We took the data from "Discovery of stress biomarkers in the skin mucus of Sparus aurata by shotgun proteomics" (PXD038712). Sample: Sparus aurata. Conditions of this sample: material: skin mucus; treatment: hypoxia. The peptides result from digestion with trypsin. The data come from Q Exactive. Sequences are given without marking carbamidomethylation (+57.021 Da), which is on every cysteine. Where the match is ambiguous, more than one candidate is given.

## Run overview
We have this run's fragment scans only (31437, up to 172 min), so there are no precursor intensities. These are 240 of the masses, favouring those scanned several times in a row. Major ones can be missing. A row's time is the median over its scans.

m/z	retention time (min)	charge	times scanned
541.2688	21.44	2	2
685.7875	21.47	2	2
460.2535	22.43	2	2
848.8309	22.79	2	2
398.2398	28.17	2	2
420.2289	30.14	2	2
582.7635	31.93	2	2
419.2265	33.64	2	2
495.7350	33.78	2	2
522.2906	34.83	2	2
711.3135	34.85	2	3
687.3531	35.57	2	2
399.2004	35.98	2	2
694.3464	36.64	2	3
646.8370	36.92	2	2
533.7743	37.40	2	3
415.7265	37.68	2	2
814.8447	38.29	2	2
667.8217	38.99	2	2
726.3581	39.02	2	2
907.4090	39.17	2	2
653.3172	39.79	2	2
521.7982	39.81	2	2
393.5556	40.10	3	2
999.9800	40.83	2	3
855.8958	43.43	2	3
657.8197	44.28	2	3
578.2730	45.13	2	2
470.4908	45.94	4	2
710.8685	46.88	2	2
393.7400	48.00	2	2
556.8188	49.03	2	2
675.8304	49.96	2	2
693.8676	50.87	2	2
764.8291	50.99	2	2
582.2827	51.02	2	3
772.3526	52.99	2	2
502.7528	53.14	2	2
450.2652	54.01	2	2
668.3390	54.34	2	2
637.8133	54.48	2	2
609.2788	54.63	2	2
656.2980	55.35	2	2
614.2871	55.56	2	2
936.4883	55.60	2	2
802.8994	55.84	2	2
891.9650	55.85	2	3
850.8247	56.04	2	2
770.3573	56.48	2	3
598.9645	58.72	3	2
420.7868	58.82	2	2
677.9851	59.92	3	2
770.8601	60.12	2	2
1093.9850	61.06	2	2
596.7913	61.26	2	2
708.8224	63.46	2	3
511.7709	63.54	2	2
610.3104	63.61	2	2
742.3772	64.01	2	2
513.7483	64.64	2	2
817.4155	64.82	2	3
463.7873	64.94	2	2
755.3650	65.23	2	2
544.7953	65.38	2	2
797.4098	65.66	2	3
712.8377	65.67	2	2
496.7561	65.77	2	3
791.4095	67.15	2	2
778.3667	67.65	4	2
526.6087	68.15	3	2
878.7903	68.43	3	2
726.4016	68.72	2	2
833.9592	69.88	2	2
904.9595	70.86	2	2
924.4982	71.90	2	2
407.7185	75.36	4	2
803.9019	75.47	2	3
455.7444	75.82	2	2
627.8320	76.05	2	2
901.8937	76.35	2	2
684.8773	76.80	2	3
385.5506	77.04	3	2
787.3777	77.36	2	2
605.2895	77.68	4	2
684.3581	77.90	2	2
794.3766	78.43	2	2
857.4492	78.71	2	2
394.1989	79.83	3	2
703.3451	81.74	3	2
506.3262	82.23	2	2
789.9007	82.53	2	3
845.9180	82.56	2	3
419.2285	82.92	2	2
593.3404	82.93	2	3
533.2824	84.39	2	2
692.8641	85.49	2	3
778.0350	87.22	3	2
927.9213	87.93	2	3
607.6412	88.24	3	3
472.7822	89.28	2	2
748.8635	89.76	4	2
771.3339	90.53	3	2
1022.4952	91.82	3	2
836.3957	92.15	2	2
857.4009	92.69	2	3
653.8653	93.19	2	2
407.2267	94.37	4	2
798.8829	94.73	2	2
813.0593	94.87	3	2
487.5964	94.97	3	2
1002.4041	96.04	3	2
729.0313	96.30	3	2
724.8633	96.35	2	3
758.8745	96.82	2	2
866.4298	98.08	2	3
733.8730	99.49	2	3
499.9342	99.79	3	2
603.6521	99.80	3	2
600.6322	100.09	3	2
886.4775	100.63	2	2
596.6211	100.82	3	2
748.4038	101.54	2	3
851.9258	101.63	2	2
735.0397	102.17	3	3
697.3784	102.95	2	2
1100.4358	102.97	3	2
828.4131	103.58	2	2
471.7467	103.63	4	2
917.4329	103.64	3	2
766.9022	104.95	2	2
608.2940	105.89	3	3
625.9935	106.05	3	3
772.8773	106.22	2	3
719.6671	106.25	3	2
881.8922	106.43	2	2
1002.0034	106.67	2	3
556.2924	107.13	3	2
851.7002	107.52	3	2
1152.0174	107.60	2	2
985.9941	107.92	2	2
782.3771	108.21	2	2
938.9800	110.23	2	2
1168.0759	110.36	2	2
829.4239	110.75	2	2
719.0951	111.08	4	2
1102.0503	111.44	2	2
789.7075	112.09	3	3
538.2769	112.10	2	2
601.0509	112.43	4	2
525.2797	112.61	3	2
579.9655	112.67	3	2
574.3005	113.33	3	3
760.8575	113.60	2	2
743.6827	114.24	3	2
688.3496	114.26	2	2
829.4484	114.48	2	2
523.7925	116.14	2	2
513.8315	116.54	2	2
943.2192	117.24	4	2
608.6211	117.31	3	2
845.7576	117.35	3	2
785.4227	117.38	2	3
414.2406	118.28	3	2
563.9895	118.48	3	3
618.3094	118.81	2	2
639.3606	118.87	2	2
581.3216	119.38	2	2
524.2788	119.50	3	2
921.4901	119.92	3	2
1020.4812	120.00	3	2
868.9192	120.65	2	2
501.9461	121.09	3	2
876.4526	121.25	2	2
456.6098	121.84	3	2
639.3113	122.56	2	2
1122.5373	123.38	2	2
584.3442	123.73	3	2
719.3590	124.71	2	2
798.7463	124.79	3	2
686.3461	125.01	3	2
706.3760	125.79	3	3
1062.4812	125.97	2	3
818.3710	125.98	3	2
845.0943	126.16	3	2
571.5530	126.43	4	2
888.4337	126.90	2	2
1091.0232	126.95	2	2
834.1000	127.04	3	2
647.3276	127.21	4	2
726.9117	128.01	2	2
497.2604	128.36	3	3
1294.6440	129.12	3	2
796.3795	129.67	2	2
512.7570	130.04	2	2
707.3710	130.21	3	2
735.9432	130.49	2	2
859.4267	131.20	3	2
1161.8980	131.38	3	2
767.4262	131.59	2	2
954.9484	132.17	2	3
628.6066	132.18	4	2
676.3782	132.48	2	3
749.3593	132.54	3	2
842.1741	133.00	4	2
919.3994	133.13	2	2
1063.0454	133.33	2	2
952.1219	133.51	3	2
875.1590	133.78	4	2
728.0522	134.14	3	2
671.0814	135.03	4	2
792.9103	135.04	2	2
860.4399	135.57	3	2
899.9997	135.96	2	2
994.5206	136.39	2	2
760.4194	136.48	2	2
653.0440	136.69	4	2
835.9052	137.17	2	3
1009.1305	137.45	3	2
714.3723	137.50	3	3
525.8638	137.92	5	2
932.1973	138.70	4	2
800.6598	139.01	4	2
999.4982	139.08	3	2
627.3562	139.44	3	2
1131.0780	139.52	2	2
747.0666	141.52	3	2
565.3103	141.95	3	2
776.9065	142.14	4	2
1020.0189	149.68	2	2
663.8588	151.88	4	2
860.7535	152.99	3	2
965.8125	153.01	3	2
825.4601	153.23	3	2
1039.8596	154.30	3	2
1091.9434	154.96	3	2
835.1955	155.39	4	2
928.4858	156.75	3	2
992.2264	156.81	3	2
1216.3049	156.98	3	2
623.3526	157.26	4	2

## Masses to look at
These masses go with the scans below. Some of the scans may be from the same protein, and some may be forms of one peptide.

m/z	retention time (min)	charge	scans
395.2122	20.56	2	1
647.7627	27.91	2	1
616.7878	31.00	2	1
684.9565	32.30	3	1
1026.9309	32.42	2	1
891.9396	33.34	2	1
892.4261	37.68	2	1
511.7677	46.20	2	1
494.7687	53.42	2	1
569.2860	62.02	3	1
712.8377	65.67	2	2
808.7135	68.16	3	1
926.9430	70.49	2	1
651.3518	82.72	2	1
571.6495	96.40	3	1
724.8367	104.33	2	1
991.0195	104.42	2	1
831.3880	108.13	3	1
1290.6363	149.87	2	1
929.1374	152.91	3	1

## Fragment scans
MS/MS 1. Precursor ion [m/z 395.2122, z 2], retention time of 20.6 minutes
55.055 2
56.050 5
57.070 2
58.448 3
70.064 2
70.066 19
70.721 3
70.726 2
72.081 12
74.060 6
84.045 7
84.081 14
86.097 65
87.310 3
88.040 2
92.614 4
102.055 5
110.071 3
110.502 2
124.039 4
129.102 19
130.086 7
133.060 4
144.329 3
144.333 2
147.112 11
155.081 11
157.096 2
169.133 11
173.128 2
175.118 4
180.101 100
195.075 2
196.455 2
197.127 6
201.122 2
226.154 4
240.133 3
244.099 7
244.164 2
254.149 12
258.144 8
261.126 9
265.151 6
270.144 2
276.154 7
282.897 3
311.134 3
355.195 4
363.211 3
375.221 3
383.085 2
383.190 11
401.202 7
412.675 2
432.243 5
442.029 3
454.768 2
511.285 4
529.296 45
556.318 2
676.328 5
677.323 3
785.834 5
Ion assignments:
- 147.112: y1
- 276.154: y2
- 375.221: y3
- 432.243: y4
- 529.296: y5
- 265.151: y5²⁺
- 676.328: y6
- 261.126: b2
- 129.102: y1-H2O
- 130.086: y1-NH3
- 258.144: y2-H2O
- 511.285: y5-H2O
- 197.127: b2-CH4SO
- 363.211: parent-CH4SO²⁺
- 254.149: int(PGV)
- 383.190: int(PGVE)
- 70.066: immonium P
- 72.081: immonium V
- 84.045: immonium E-H2O
- 84.081: immonium K-NH3
- 86.097: immonium L/I
- 102.055: immonium E
Ranking:
1. LM[Oxidation]PGVEK (99%)
Protein: Pseudouridine-5'-phosphatase (PUDP, A0A671YEZ5)

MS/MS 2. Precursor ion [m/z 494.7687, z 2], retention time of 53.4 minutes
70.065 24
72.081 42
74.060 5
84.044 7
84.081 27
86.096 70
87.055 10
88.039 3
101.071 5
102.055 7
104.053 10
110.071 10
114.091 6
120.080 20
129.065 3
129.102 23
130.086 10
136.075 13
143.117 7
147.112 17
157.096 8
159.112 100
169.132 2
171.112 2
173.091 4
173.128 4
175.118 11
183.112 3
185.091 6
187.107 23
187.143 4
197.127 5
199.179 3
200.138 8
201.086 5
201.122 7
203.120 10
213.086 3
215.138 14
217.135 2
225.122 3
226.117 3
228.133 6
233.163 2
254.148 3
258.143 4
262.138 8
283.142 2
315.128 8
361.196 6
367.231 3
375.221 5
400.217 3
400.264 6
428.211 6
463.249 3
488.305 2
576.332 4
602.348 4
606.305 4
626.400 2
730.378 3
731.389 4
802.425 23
Ion assignments:
- 147.112: y1
- 262.138: y2
- 375.221: y3
- 488.305: y4
- 602.348: y5
- 731.389: y6
- 802.425: y7
- 187.107: b2
- 258.143: b3
- 129.102: y1-H2O
- 130.086: y1-NH3
- 159.112: a2
- 143.117: int(VA-CO)
- 171.112: int(VA)
- 173.091: int(AE-CO)
- 200.138: int(NL-CO)
- 201.086: int(AE)
- 228.133: int(NL)
- 315.128: int(AEN)
- 428.211: int(AENL)
- 72.081: immonium V
- 84.044: immonium E-H2O
- 84.081: immonium K-NH3
- 86.096: immonium L/I
- 87.055: immonium N
- 88.039: immonium D
- 102.055: immonium E
Ranking:
1. SVAENLLDK (99%)
Protein: Rho guanine nucleotide exchange factor (GEF) 1 (arhgef1, A0A671WCT3)

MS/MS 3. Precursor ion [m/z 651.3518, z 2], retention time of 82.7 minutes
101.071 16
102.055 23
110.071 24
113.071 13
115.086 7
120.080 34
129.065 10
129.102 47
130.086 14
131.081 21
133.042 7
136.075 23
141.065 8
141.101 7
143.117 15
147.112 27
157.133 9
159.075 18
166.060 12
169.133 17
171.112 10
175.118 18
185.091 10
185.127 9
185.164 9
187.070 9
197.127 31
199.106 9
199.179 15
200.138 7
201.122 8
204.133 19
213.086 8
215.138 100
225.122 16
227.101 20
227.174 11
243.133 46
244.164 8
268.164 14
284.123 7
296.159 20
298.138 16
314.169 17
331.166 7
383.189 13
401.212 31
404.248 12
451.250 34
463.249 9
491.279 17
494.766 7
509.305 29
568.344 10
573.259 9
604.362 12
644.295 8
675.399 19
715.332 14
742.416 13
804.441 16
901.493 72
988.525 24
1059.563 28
Ion assignments:
- 147.112: y1
- 204.133: y2
- 404.248: y4
- 491.279: y5
- 604.362: y6
- 675.399: y7
- 804.441: y8
- 901.493: y9
- 451.250: y9²⁺
- 988.525: y10
- 494.766: y10²⁺
- 1059.563: y11
- 243.133: b2
- 314.169: b3
- 129.102: y1-H2O
- 130.086: y1-NH3
- 225.122: b2-H2O
- 296.159: b3-H2O
- 383.189: b4-H2O
- 102.055: a1
- 215.138: a2
- 131.081: int(AS-CO)
- 141.065: int(AS-H2O)
- 143.117: int(LG-CO)
- 157.133: int(LA-CO)
- 159.075: int(AS)
- 171.112: int(LG)
- 185.091: int(SP)
- 185.127: int(LA)
- 199.106: int(PE-CO)
- 201.122: int(LS)
- 227.101: int(PE)
- 298.138: int(PEA)
Ranking:
1. ELASPEALSSLGK (99%)
Protein: Rho guanine nucleotide exchange factor (GEF) 1 (arhgef1, A0A671WCT3)

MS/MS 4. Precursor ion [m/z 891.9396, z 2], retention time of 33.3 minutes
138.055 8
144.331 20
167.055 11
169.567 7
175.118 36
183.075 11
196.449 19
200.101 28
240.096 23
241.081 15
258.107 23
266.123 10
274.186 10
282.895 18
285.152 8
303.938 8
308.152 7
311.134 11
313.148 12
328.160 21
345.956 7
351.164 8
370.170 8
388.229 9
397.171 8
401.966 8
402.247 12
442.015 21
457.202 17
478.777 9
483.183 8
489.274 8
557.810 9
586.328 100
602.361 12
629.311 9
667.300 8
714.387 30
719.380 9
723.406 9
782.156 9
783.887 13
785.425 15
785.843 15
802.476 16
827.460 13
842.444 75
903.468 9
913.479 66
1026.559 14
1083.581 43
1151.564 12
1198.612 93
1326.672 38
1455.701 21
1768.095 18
Ion assignments:
- 175.118: y1
- 274.186: y2
- 402.247: y3
- 489.274: y4
- 586.328: y5
- 714.387: y6
- 785.425: y7
- 842.444: y8
- 913.479: y9
- 1026.559: y10
- 1083.581: y11
- 1198.612: y12
- 1326.672: y13
- 1455.701: y14
- 200.101: b2
- 328.160: b3
- 457.202: b4
- 183.075: b2-NH3
- 311.134: b3-NH3
- 240.096: int(QE-H2O)
- 258.107: int(QE)
- 313.148: int(QPS)
Ranking:
1. AQQEQN[Deamidated]GLAGAQPSQVR (99%)
Protein: Ribosome binding protein 1a (RRBP1, A0A671YV38)

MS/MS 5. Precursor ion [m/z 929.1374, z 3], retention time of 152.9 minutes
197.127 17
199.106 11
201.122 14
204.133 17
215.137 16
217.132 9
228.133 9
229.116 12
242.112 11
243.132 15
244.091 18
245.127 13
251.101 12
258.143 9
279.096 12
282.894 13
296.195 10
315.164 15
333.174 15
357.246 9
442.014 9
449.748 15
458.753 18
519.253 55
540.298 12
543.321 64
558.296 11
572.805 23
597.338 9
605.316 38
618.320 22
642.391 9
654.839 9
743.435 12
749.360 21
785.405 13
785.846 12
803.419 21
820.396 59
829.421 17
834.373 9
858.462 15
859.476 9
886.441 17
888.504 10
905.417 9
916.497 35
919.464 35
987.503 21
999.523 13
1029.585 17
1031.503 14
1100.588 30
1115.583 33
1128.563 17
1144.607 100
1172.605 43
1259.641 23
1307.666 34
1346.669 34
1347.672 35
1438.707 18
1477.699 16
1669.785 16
Ion assignments: nothing assigned
Ranking: unassigned

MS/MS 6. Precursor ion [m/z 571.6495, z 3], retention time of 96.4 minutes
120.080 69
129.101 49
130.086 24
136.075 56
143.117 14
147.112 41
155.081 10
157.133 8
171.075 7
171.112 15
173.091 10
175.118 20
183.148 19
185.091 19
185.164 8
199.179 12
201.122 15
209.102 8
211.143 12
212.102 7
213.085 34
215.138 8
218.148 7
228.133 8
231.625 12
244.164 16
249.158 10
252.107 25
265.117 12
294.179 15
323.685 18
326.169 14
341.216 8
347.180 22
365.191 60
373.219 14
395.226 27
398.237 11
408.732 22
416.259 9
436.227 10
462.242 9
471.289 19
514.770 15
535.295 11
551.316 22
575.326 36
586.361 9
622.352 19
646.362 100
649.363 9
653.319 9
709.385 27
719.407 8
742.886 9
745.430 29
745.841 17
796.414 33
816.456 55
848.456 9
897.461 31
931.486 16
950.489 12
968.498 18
Ion assignments:
- 147.112: y1
- 294.179: y2
- 395.226: y3
- 551.316: y5
- 622.352: y6
- 709.385: y7
- 796.414: y8
- 897.461: y9
- 968.498: y10
- 252.107: b2
- 365.191: b3
- 462.242: b4
- 231.625: b4²⁺
- 575.326: b5
- 646.362: b6
- 323.685: b6²⁺
- 745.430: b7
- 373.219: b7²⁺
- 129.101: y1-H2O
- 130.086: y1-NH3
- 950.489: y10-H2O
- 347.180: b3-H2O
- 143.117: int(AV-CO)
- 155.081: int(AT-H2O)
- 171.112: int(AV)
- 173.091: int(AT)
- 183.148: int(IP-CO)
- 201.122: int(VT)
- 211.143: int(IP)
- 228.133: int(NI)
- 120.080: immonium F
Ranking:
1. HNIPIAVATSSAGVTFK (99%)
Protein: Pseudouridine-5'-phosphatase (PUDP, A0A671YEZ5)

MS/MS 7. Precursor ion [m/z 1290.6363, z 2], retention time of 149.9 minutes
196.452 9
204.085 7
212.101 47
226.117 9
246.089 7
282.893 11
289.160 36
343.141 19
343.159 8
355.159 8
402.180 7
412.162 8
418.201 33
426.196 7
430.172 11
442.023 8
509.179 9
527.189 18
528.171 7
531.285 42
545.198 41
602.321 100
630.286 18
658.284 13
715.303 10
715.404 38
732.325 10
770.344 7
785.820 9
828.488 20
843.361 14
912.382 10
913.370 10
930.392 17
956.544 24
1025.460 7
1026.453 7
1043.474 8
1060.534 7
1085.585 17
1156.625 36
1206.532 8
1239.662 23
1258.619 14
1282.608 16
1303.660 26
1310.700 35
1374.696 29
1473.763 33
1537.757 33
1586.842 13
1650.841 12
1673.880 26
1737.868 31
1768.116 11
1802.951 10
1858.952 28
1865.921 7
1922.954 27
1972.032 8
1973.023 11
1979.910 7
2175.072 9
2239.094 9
Ion assignments:
- 289.160: y2
- 418.201: y3
- 531.285: y4
- 602.321: y5
- 715.404: y6
- 828.488: y7
- 956.544: y8
- 1085.585: y9
- 1156.625: y10
- 1303.660: y11
- 1374.696: y12
- 1537.757: y13
- 1650.841: y14
- 1737.868: y15
- 1865.921: y16
- 1922.954: y17
- 212.101: b2
- 343.141: b3
- 430.172: b4
- 545.198: b5
- 658.284: b6
- 715.303: b7
- 843.361: b8
- 930.392: b9
- 1043.474: b10
- 1206.532: b11
- 1239.662: y11-CH4SO
- 1310.700: y12-CH4SO
- 1473.763: y13-CH4SO
- 1586.842: y14-CH4SO
- 1673.880: y15-CH4SO
- 1858.952: y17-CH4SO
- 1972.032: y18-CH4SO
- 412.162: b4-H2O
- 527.189: b5-H2O
- 528.171: b5-NH3
- 912.382: b9-H2O
- 913.370: b9-NH3
- 1025.460: b10-H2O
- 1026.453: b10-NH3
- 402.180: a4
- 630.286: a6
- 1258.619: parent-CH4SO²⁺
- 246.089: int(NM)
- 1973.023: y18-CH4SO iso1
Ranking:
1. PNMSDLGQSLYAM[Oxidation]AEQLIALENR (90%)
Protein: Complement C1q-like protein 4 (LOC115589657, A0A671VUY3)

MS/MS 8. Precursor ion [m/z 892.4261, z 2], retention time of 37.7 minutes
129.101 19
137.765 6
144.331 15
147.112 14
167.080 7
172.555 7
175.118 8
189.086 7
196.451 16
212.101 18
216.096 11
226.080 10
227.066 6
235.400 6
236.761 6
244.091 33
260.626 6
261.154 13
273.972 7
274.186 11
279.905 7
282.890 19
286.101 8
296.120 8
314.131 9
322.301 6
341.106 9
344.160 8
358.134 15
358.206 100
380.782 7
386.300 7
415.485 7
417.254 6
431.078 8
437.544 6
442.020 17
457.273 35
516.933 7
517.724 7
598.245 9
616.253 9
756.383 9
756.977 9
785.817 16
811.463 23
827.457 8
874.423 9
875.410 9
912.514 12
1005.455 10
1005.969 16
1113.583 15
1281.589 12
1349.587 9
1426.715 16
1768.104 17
Ion assignments:
- 147.112: y1
- 261.154: y2
- 358.206: y3
- 457.273: y4
- 811.463: y8
- 912.514: y9
- 1113.583: y11
- 1426.715: y14
- 244.091: b2
- 358.134: b3
- 129.101: y1-H2O
- 226.080: b2-H2O
- 227.066: b2-NH3
- 341.106: b3-NH3
- 216.096: a2
- 212.101: int(NP)
- 296.120: int(PSE-H2O)
- 314.131: int(PSE)
- 616.253: int(PSESNT)
Ranking:
1. DQNPSESNTPSAVVPNK (99%)
Protein: Msx2-interacting protein (SPEN, A0A671YPP0)

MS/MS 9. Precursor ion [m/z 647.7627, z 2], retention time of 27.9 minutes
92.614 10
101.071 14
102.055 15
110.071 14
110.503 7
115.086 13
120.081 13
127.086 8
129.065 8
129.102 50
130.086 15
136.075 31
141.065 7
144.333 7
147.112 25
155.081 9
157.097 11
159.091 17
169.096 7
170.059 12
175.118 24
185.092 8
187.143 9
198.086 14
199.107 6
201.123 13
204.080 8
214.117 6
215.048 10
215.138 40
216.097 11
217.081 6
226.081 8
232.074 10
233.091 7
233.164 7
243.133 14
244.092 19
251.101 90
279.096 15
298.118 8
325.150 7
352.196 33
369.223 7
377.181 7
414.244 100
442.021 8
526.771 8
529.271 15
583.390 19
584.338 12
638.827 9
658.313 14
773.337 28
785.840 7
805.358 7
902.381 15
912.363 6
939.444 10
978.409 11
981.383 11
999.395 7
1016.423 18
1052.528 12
Ion assignments:
- 175.118: y1
- 414.244: y4
- 529.271: y5
- 658.313: y6
- 773.337: y7
- 902.381: y8
- 1016.423: y9
- 279.096: b2
- 999.395: y9-NH3
- 251.101: a2
- 102.055: immonium E
- 136.075: immonium Y
Ranking:
1. DYNEDEDPAAR (99%)
Protein: IK cytokine (ik, A0A671TTN1)

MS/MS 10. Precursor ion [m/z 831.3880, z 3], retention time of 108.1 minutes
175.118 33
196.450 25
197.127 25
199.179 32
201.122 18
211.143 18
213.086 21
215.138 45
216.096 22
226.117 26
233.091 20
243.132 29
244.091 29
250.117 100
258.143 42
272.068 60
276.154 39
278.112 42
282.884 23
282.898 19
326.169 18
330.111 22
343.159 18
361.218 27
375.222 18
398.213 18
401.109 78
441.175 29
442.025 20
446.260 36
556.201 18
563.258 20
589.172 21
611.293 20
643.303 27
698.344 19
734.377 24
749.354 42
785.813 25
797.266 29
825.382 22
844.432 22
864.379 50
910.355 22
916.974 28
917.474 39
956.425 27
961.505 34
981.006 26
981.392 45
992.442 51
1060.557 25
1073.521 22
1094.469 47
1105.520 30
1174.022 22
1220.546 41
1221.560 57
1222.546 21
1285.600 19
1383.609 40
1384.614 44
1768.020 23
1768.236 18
Ion assignments: nothing assigned
Ranking: no reliable match

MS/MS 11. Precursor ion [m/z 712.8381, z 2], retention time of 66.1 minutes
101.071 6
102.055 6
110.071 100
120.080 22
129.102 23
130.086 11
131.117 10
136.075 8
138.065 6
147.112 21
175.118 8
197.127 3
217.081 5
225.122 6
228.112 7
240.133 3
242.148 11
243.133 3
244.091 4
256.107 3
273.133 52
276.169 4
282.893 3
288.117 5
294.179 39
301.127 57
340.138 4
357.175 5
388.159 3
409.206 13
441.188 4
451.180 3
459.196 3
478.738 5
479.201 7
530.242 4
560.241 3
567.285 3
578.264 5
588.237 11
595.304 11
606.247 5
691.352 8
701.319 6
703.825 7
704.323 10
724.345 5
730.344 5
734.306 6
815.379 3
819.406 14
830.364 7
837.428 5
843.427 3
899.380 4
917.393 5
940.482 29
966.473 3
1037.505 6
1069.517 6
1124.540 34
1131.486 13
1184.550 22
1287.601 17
Ion assignments:
- 147.112: y1
- 294.179: y2
- 409.206: y3
- 595.304: y5
- 724.345: y6
- 837.428: y7
- 966.473: y8
- 1037.505: y9
- 1124.540: y10
- 1287.601: y11
- 301.127: b2
- 388.159: b3
- 459.196: b4
- 588.237: b5
- 701.319: b6
- 830.364: b7
- 917.393: b8
- 1131.486: b10
- 129.102: y1-H2O
- 130.086: y1-NH3
- 276.169: y2-H2O
- 441.188: b4-H2O
- 899.380: b8-H2O
- 273.133: a2
- 560.241: a5
- 703.825: parent-H2O²⁺
- 704.323: parent-NH3²⁺
- 217.081: int(ES)
- 225.122: int(EL-H2O)
- 243.133: int(EL)
- 288.117: int(SAE)
- 451.180: int(YSAE)
- 102.055: immonium E
- 110.071: immonium H
- 120.080: immonium F
- 136.075: immonium Y
Ranking:
1. HYSAELESVDFK (99%)
Protein: Serpin B6 (LOC115569722, A0A671Z2S3)

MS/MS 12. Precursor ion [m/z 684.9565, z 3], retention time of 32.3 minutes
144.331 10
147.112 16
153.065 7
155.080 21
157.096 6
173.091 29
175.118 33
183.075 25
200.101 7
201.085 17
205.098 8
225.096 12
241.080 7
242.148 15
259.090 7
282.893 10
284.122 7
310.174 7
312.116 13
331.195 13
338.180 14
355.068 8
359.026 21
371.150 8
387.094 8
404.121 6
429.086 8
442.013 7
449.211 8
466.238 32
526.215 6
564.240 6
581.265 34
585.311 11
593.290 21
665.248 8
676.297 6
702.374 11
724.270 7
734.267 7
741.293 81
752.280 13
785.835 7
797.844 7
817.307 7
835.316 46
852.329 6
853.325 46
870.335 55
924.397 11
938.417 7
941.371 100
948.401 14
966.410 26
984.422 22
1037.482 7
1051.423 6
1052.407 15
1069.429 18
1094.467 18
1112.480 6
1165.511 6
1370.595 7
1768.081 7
Ion assignments:
- 175.118: y1
- 338.180: y2
- 466.238: y3
- 581.265: y4
- 741.293: y5
- 371.150: y5²⁺
- 870.335: y6
- 941.371: y7
- 1069.429: y8
- 1370.595: y11
- 797.844: y13²⁺
- 201.085: b2
- 984.422: b9
- 1112.480: b10
- 449.211: y3-NH3
- 564.240: y4-NH3
- 724.270: y5-NH3
- 852.329: y6-H2O
- 1051.423: y8-H2O
- 1052.407: y8-NH3
- 526.215: y8-H2O²⁺
- 183.075: b2-H2O
- 312.116: b3-H2O
- 665.248: b6-H2O
- 752.280: b7-H2O
- 853.325: b8-H2O
- 966.410: b9-H2O
- 1094.467: b10-H2O
- 1165.511: b11-H2O
- 173.091: a2
- 200.101: int(QA)
- 225.096: int(SH)
- 241.080: int(EE-H2O)
- 242.148: int(LQ)
- 259.090: int(EE)
- 404.121: int(CDQ)
Ranking:
1. EAEESHSTLQAECDQYR (99%)
Protein: Ribosome binding protein 1a (RRBP1, A0A671YV38)

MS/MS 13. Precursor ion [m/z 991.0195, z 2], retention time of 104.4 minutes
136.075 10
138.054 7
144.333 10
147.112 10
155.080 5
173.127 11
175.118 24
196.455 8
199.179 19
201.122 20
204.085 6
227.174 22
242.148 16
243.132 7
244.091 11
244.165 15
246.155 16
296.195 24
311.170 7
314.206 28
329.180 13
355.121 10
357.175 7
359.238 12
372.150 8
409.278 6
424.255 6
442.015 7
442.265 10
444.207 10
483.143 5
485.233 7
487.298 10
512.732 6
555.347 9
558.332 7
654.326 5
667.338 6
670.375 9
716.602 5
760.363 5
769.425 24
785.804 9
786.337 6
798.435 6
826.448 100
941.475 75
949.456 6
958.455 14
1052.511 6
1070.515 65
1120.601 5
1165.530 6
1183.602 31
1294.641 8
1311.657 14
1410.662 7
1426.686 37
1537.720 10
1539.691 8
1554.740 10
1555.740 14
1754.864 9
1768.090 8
Ion assignments:
- 175.118: y1
- 246.155: y2
- 359.238: y3
- 487.298: y4
- 558.332: y5
- 769.425: y7
- 826.448: y8
- 941.475: y9
- 1070.515: y10
- 1183.602: y11
- 1311.657: y12
- 1426.686: y13
- 1554.740: y14
- 1754.864: y16
- 227.174: b2
- 314.206: b3
- 555.347: b5
- 670.375: b6
- 798.435: b7
- 1052.511: y10-H2O
- 1294.641: y12-NH3
- 1537.720: y14-NH3
- 296.195: b3-H2O
- 409.278: b4-H2O
- 199.179: a2
- 155.080: int(GP)
- 173.127: int(LS-CO)
- 201.122: int(LS)
- 242.148: int(LQ)
- 243.132: int(LE)
- 244.091: int(QD)
- 311.170: int(SLQ-H2O)
- 329.180: int(SLQ)
- 357.175: int(LQD)
- 372.150: int(QDQ)
- 442.265: int(LSLQ)
- 444.207: int(SLQD)
- 485.233: int(LQDQ)
- 1555.740: y14 iso1
Ranking:
1. ILSLQDQLEN[Deamidated]GPNAQLAR (99%)
Protein: Ribosome binding protein 1a (RRBP1, A0A671YV38)

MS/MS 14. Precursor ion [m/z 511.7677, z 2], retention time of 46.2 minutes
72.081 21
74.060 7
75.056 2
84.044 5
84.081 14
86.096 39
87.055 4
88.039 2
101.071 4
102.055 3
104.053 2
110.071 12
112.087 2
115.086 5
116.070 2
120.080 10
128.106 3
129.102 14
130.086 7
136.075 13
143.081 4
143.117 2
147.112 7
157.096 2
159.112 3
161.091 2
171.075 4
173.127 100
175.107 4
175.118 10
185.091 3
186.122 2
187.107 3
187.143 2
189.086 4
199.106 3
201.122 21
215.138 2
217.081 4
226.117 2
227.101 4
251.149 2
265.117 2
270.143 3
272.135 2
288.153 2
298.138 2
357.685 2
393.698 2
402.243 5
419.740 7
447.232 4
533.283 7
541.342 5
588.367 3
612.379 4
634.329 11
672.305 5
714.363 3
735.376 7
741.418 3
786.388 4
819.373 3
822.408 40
Ion assignments:
- 175.118: y1
- 402.243: y3
- 533.283: y4
- 634.329: y5
- 735.376: y6
- 822.408: y7
- 201.122: b2
- 288.153: b3
- 272.135: y2-NH3
- 270.143: b3-H2O
- 173.127: a2
- 161.091: int(ST-CO)
- 171.075: int(ST-H2O)
- 189.086: int(ST)
- 74.060: immonium T
- 86.096: immonium L/I
- 87.055: immonium N
- 104.053: immonium M
- 112.087: immonium R-NH3
Ranking:
1. SISTTMLNR (99%)
Protein: Rho guanine nucleotide exchange factor (GEF) 1 (arhgef1, A0A671WCT3)

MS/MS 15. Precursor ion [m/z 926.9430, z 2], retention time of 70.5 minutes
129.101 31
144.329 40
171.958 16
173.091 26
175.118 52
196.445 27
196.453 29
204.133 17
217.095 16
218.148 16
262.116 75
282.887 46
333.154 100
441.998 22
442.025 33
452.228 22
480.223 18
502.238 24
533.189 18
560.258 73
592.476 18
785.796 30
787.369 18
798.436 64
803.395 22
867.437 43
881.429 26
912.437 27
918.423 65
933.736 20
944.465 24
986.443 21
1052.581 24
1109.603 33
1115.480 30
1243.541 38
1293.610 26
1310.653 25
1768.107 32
Ion assignments:
- 175.118: y1
- 560.258: y4
- 803.395: y6
- 502.238: y8²⁺
- 262.116: b2
- 333.154: b3
- 480.223: b4
- 1293.610: b11
- 986.443: y8-NH3
- 1115.480: y9-NH3
- 1243.541: y10-NH3
- 787.369: y13-H2O²⁺
- 452.228: a4
- 918.423: parent-NH3²⁺
Ranking:
1. FNAFIQEAESRPQCR (99%)
Protein: Rho guanine nucleotide exchange factor (GEF) 1 (arhgef1, A0A671WCT3)

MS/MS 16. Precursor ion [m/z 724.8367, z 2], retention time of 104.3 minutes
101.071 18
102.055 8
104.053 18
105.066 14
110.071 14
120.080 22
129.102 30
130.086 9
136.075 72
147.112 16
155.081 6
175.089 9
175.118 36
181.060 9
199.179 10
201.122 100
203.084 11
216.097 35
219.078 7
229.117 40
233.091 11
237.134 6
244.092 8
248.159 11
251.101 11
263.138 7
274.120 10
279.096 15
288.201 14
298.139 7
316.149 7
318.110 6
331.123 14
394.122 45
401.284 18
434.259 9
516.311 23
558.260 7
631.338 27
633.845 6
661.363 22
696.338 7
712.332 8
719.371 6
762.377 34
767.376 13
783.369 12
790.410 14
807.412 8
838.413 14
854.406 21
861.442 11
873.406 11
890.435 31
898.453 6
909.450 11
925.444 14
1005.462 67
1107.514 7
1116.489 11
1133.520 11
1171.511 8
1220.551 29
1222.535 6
Ion assignments:
- 175.118: y1
- 288.201: y2
- 401.284: y3
- 516.311: y4
- 631.338: y5
- 762.377: y6
- 890.435: y7
- 1005.462: y8
- 1133.520: y9
- 1220.551: y10
- 229.117: b2
- 316.149: b3
- 873.406: y7-NH3
- 1116.489: y9-NH3
- 558.260: y9-H2O²⁺
- 298.139: b3-H2O
- 201.122: a2
- 216.097: int(SQ)
- 244.092: int(QD)
- 331.123: int(SQD)
- 101.071: immonium Q
- 104.053: immonium M
Ranking:
1. DLSQDQMDDILR (99%)
Protein: Sodium/potassium-transporting ATPase subunit alpha (atp1a3a, A0A671TJJ6)
Probable co-eluting peptide: YDDM[Oxidation]AAAMMSVTK/2 at m/z 725.31, with y1 147.112, y2 248.159, b2 279.096, b3 394.122, y4 434.259, y6 696.338, y7 767.376, y8 838.413, y9 909.450, y11 1171.511

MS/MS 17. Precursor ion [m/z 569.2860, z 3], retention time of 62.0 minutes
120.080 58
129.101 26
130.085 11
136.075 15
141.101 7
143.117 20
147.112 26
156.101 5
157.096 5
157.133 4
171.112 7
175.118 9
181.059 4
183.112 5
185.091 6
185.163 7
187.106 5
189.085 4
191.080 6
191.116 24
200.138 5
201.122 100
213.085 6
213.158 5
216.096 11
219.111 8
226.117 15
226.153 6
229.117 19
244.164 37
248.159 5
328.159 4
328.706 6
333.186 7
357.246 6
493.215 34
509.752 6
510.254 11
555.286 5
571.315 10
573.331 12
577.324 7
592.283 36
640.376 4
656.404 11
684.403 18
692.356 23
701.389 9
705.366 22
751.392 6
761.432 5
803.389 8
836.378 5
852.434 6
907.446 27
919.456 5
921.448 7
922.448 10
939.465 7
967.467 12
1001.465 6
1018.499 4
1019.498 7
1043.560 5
Ion assignments:
- 175.118: y1
- 333.186: y3
- 493.215: y4
- 592.283: y5
- 705.366: y6
- 852.434: y7
- 939.465: y8
- 555.286: b5
- 1001.465: b9
- 921.448: y8-H2O
- 836.378: b8-H2O
- 120.080: immonium F
Ranking:
1. NSKPQPDSFLVCASR (90%)
Protein: Pseudouridine-5'-phosphatase (PUDP, A0A671YEZ5)

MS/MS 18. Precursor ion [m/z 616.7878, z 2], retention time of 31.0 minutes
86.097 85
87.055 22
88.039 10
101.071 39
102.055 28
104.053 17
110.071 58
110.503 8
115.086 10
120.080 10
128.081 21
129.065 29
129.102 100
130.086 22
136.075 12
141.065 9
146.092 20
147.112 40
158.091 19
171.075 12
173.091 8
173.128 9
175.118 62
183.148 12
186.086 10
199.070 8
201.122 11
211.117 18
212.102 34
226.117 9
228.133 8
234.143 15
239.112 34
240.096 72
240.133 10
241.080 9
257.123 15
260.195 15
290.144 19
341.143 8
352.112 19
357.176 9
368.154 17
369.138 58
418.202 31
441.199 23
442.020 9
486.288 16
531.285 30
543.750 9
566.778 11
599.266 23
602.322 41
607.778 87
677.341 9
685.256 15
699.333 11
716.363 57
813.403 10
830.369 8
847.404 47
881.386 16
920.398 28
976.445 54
Ion assignments:
- 175.118: y1
- 290.144: y2
- 418.202: y3
- 531.285: y4
- 602.322: y5
- 716.363: y6
- 847.404: y7
- 976.445: y8
- 257.123: b2
- 158.091: y1-NH3
- 699.333: y6-NH3
- 543.750: y9-H2O²⁺
- 239.112: b2-H2O
- 240.096: b2-NH3
- 368.154: b3-H2O
- 369.138: b3-NH3
- 685.256: b6-NH3
- 101.071: a1
- 607.778: parent-H2O²⁺
- 186.086: int(NA)
- 357.176: int(LQD)
- 86.097: immonium L/I
- 87.055: immonium N
- 88.039: immonium D
- 102.055: immonium E
- 104.053: immonium M
Ranking:
1. QQEMNALQDR (99%)
Protein: Ribosome binding protein 1a (RRBP1, A0A671YV38)

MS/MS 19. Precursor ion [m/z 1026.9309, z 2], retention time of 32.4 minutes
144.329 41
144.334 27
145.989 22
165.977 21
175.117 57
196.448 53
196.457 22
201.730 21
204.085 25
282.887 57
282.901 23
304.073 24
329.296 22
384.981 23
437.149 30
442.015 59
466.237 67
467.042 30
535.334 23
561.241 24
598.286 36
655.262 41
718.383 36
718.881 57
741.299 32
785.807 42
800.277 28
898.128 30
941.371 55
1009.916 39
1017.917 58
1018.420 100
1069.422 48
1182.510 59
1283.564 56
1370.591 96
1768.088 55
The same neutral mass as scan 12, in a different charge state and at about the same time. The peaks in common include scan 12's y1, y3, y5, y7, y8 and y11.
Ion assignments:
- 175.117: y1
- 466.237: y3
- 741.299: y5
- 941.371: y7
- 1069.422: y8
- 1182.510: y9
- 1283.564: y10
- 1370.591: y11
- 1017.917: parent-H2O²⁺
- 1018.420: parent-H2O²⁺ iso1
Ranking:
1. EAEESHSTLQAECDQYR (99%)
Protein: Ribosome binding protein 1a (RRBP1, A0A671YV38)

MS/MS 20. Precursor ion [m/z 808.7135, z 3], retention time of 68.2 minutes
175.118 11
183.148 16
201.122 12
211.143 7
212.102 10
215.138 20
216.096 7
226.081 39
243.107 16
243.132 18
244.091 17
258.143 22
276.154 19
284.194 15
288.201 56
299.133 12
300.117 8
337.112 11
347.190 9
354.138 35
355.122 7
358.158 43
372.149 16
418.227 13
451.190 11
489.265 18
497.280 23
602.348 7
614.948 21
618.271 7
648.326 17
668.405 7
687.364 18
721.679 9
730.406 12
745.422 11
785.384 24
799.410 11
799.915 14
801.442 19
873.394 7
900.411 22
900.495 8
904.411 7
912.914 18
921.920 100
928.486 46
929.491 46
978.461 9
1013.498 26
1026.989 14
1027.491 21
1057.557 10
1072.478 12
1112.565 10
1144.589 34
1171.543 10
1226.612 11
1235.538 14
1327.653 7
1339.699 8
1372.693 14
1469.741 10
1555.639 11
Ion assignments:
- 175.118: y1
- 288.201: y2
- 648.326: y6
- 785.384: y7
- 900.411: y8
- 1013.498: y9
- 1112.565: y10
- 1327.653: y12
- 873.394: y16²⁺
- 921.920: y17²⁺
- 978.461: y18²⁺
- 1026.989: y19²⁺
- 244.091: b2
- 372.149: b3
- 912.914: y17-H2O²⁺
- 226.081: b2-H2O
- 354.138: b3-H2O
- 355.122: b3-NH3
- 451.190: b4-H2O
- 216.096: a2
- 300.117: int(PSD)
- 1027.491: y19²⁺ iso1
Ranking:
1. ENQPLPSDSENTVIDHGTSDLR (99%)
Protein: Msx2-interacting protein (SPEN, A0A671YPP0)

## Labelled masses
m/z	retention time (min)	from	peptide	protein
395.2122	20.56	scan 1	LM[Oxidation]PGVEK	PUDP
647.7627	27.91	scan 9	DYNEDEDPAAR	IK cytokine (A0A671TTN1)
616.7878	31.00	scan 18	QQEMNALQDR	RRBP1
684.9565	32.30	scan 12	EAEESHSTLQAECDQYR	RRBP1
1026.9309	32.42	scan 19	EAEESHSTLQAECDQYR	RRBP1
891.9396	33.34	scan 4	AQQEQN[Deamidated]GLAGAQPSQVR	RRBP1
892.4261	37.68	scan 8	DQNPSESNTPSAVVPNK	SPEN
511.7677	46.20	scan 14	SISTTMLNR	arhgef1
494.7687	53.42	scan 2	SVAENLLDK	arhgef1
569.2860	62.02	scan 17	NSKPQPDSFLVCASR	PUDP
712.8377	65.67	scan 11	HYSAELESVDFK	Serpin B6 (A0A671Z2S3)
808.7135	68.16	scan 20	ENQPLPSDSENTVIDHGTSDLR	SPEN
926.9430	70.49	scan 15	FNAFIQEAESRPQCR	arhgef1
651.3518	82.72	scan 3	ELASPEALSSLGK	arhgef1
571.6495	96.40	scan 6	HNIPIAVATSSAGVTFK	PUDP
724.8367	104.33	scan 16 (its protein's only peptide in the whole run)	DLSQDQMDDILR	atp1a3a (rests on one peptide)
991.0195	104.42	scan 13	ILSLQDQLEN[Deamidated]GPNAQLAR	RRBP1
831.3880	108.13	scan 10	not assigned	-
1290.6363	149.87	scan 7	PNMSDLGQSLYAM[Oxidation]AEQLIALENR	Complement C1q-like protein 4 (A0A671VUY3)
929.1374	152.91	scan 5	not assigned	-

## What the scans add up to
- Scans 1, 6 and 17: 3 peptides of Pseudouridine-5'-phosphatase (PUDP, A0A671YEZ5). These scans cover residues 94-100, 108-124 and 150-164 of its 231 residues.
- Scans 2, 3, 14 and 15: 4 peptides of Rho guanine nucleotide exchange factor (GEF) 1 (arhgef1, A0A671WCT3). These scans cover residues 239-247, 549-561, 640-648 and 685-699 of its 1127 residues.
- Scans 4, 12, 13, 18 and 19: 4 peptides of Ribosome binding protein 1a (RRBP1, A0A671YV38). These scans cover residues 417-426, 445-462, 820-836 and 957-973 of its 1092 residues.
- Scans 8 and 20: 2 peptides of Msx2-interacting protein (SPEN, A0A671YPP0). These scans cover residues 2391-2412 and 2438-2454 of its 3260 residues.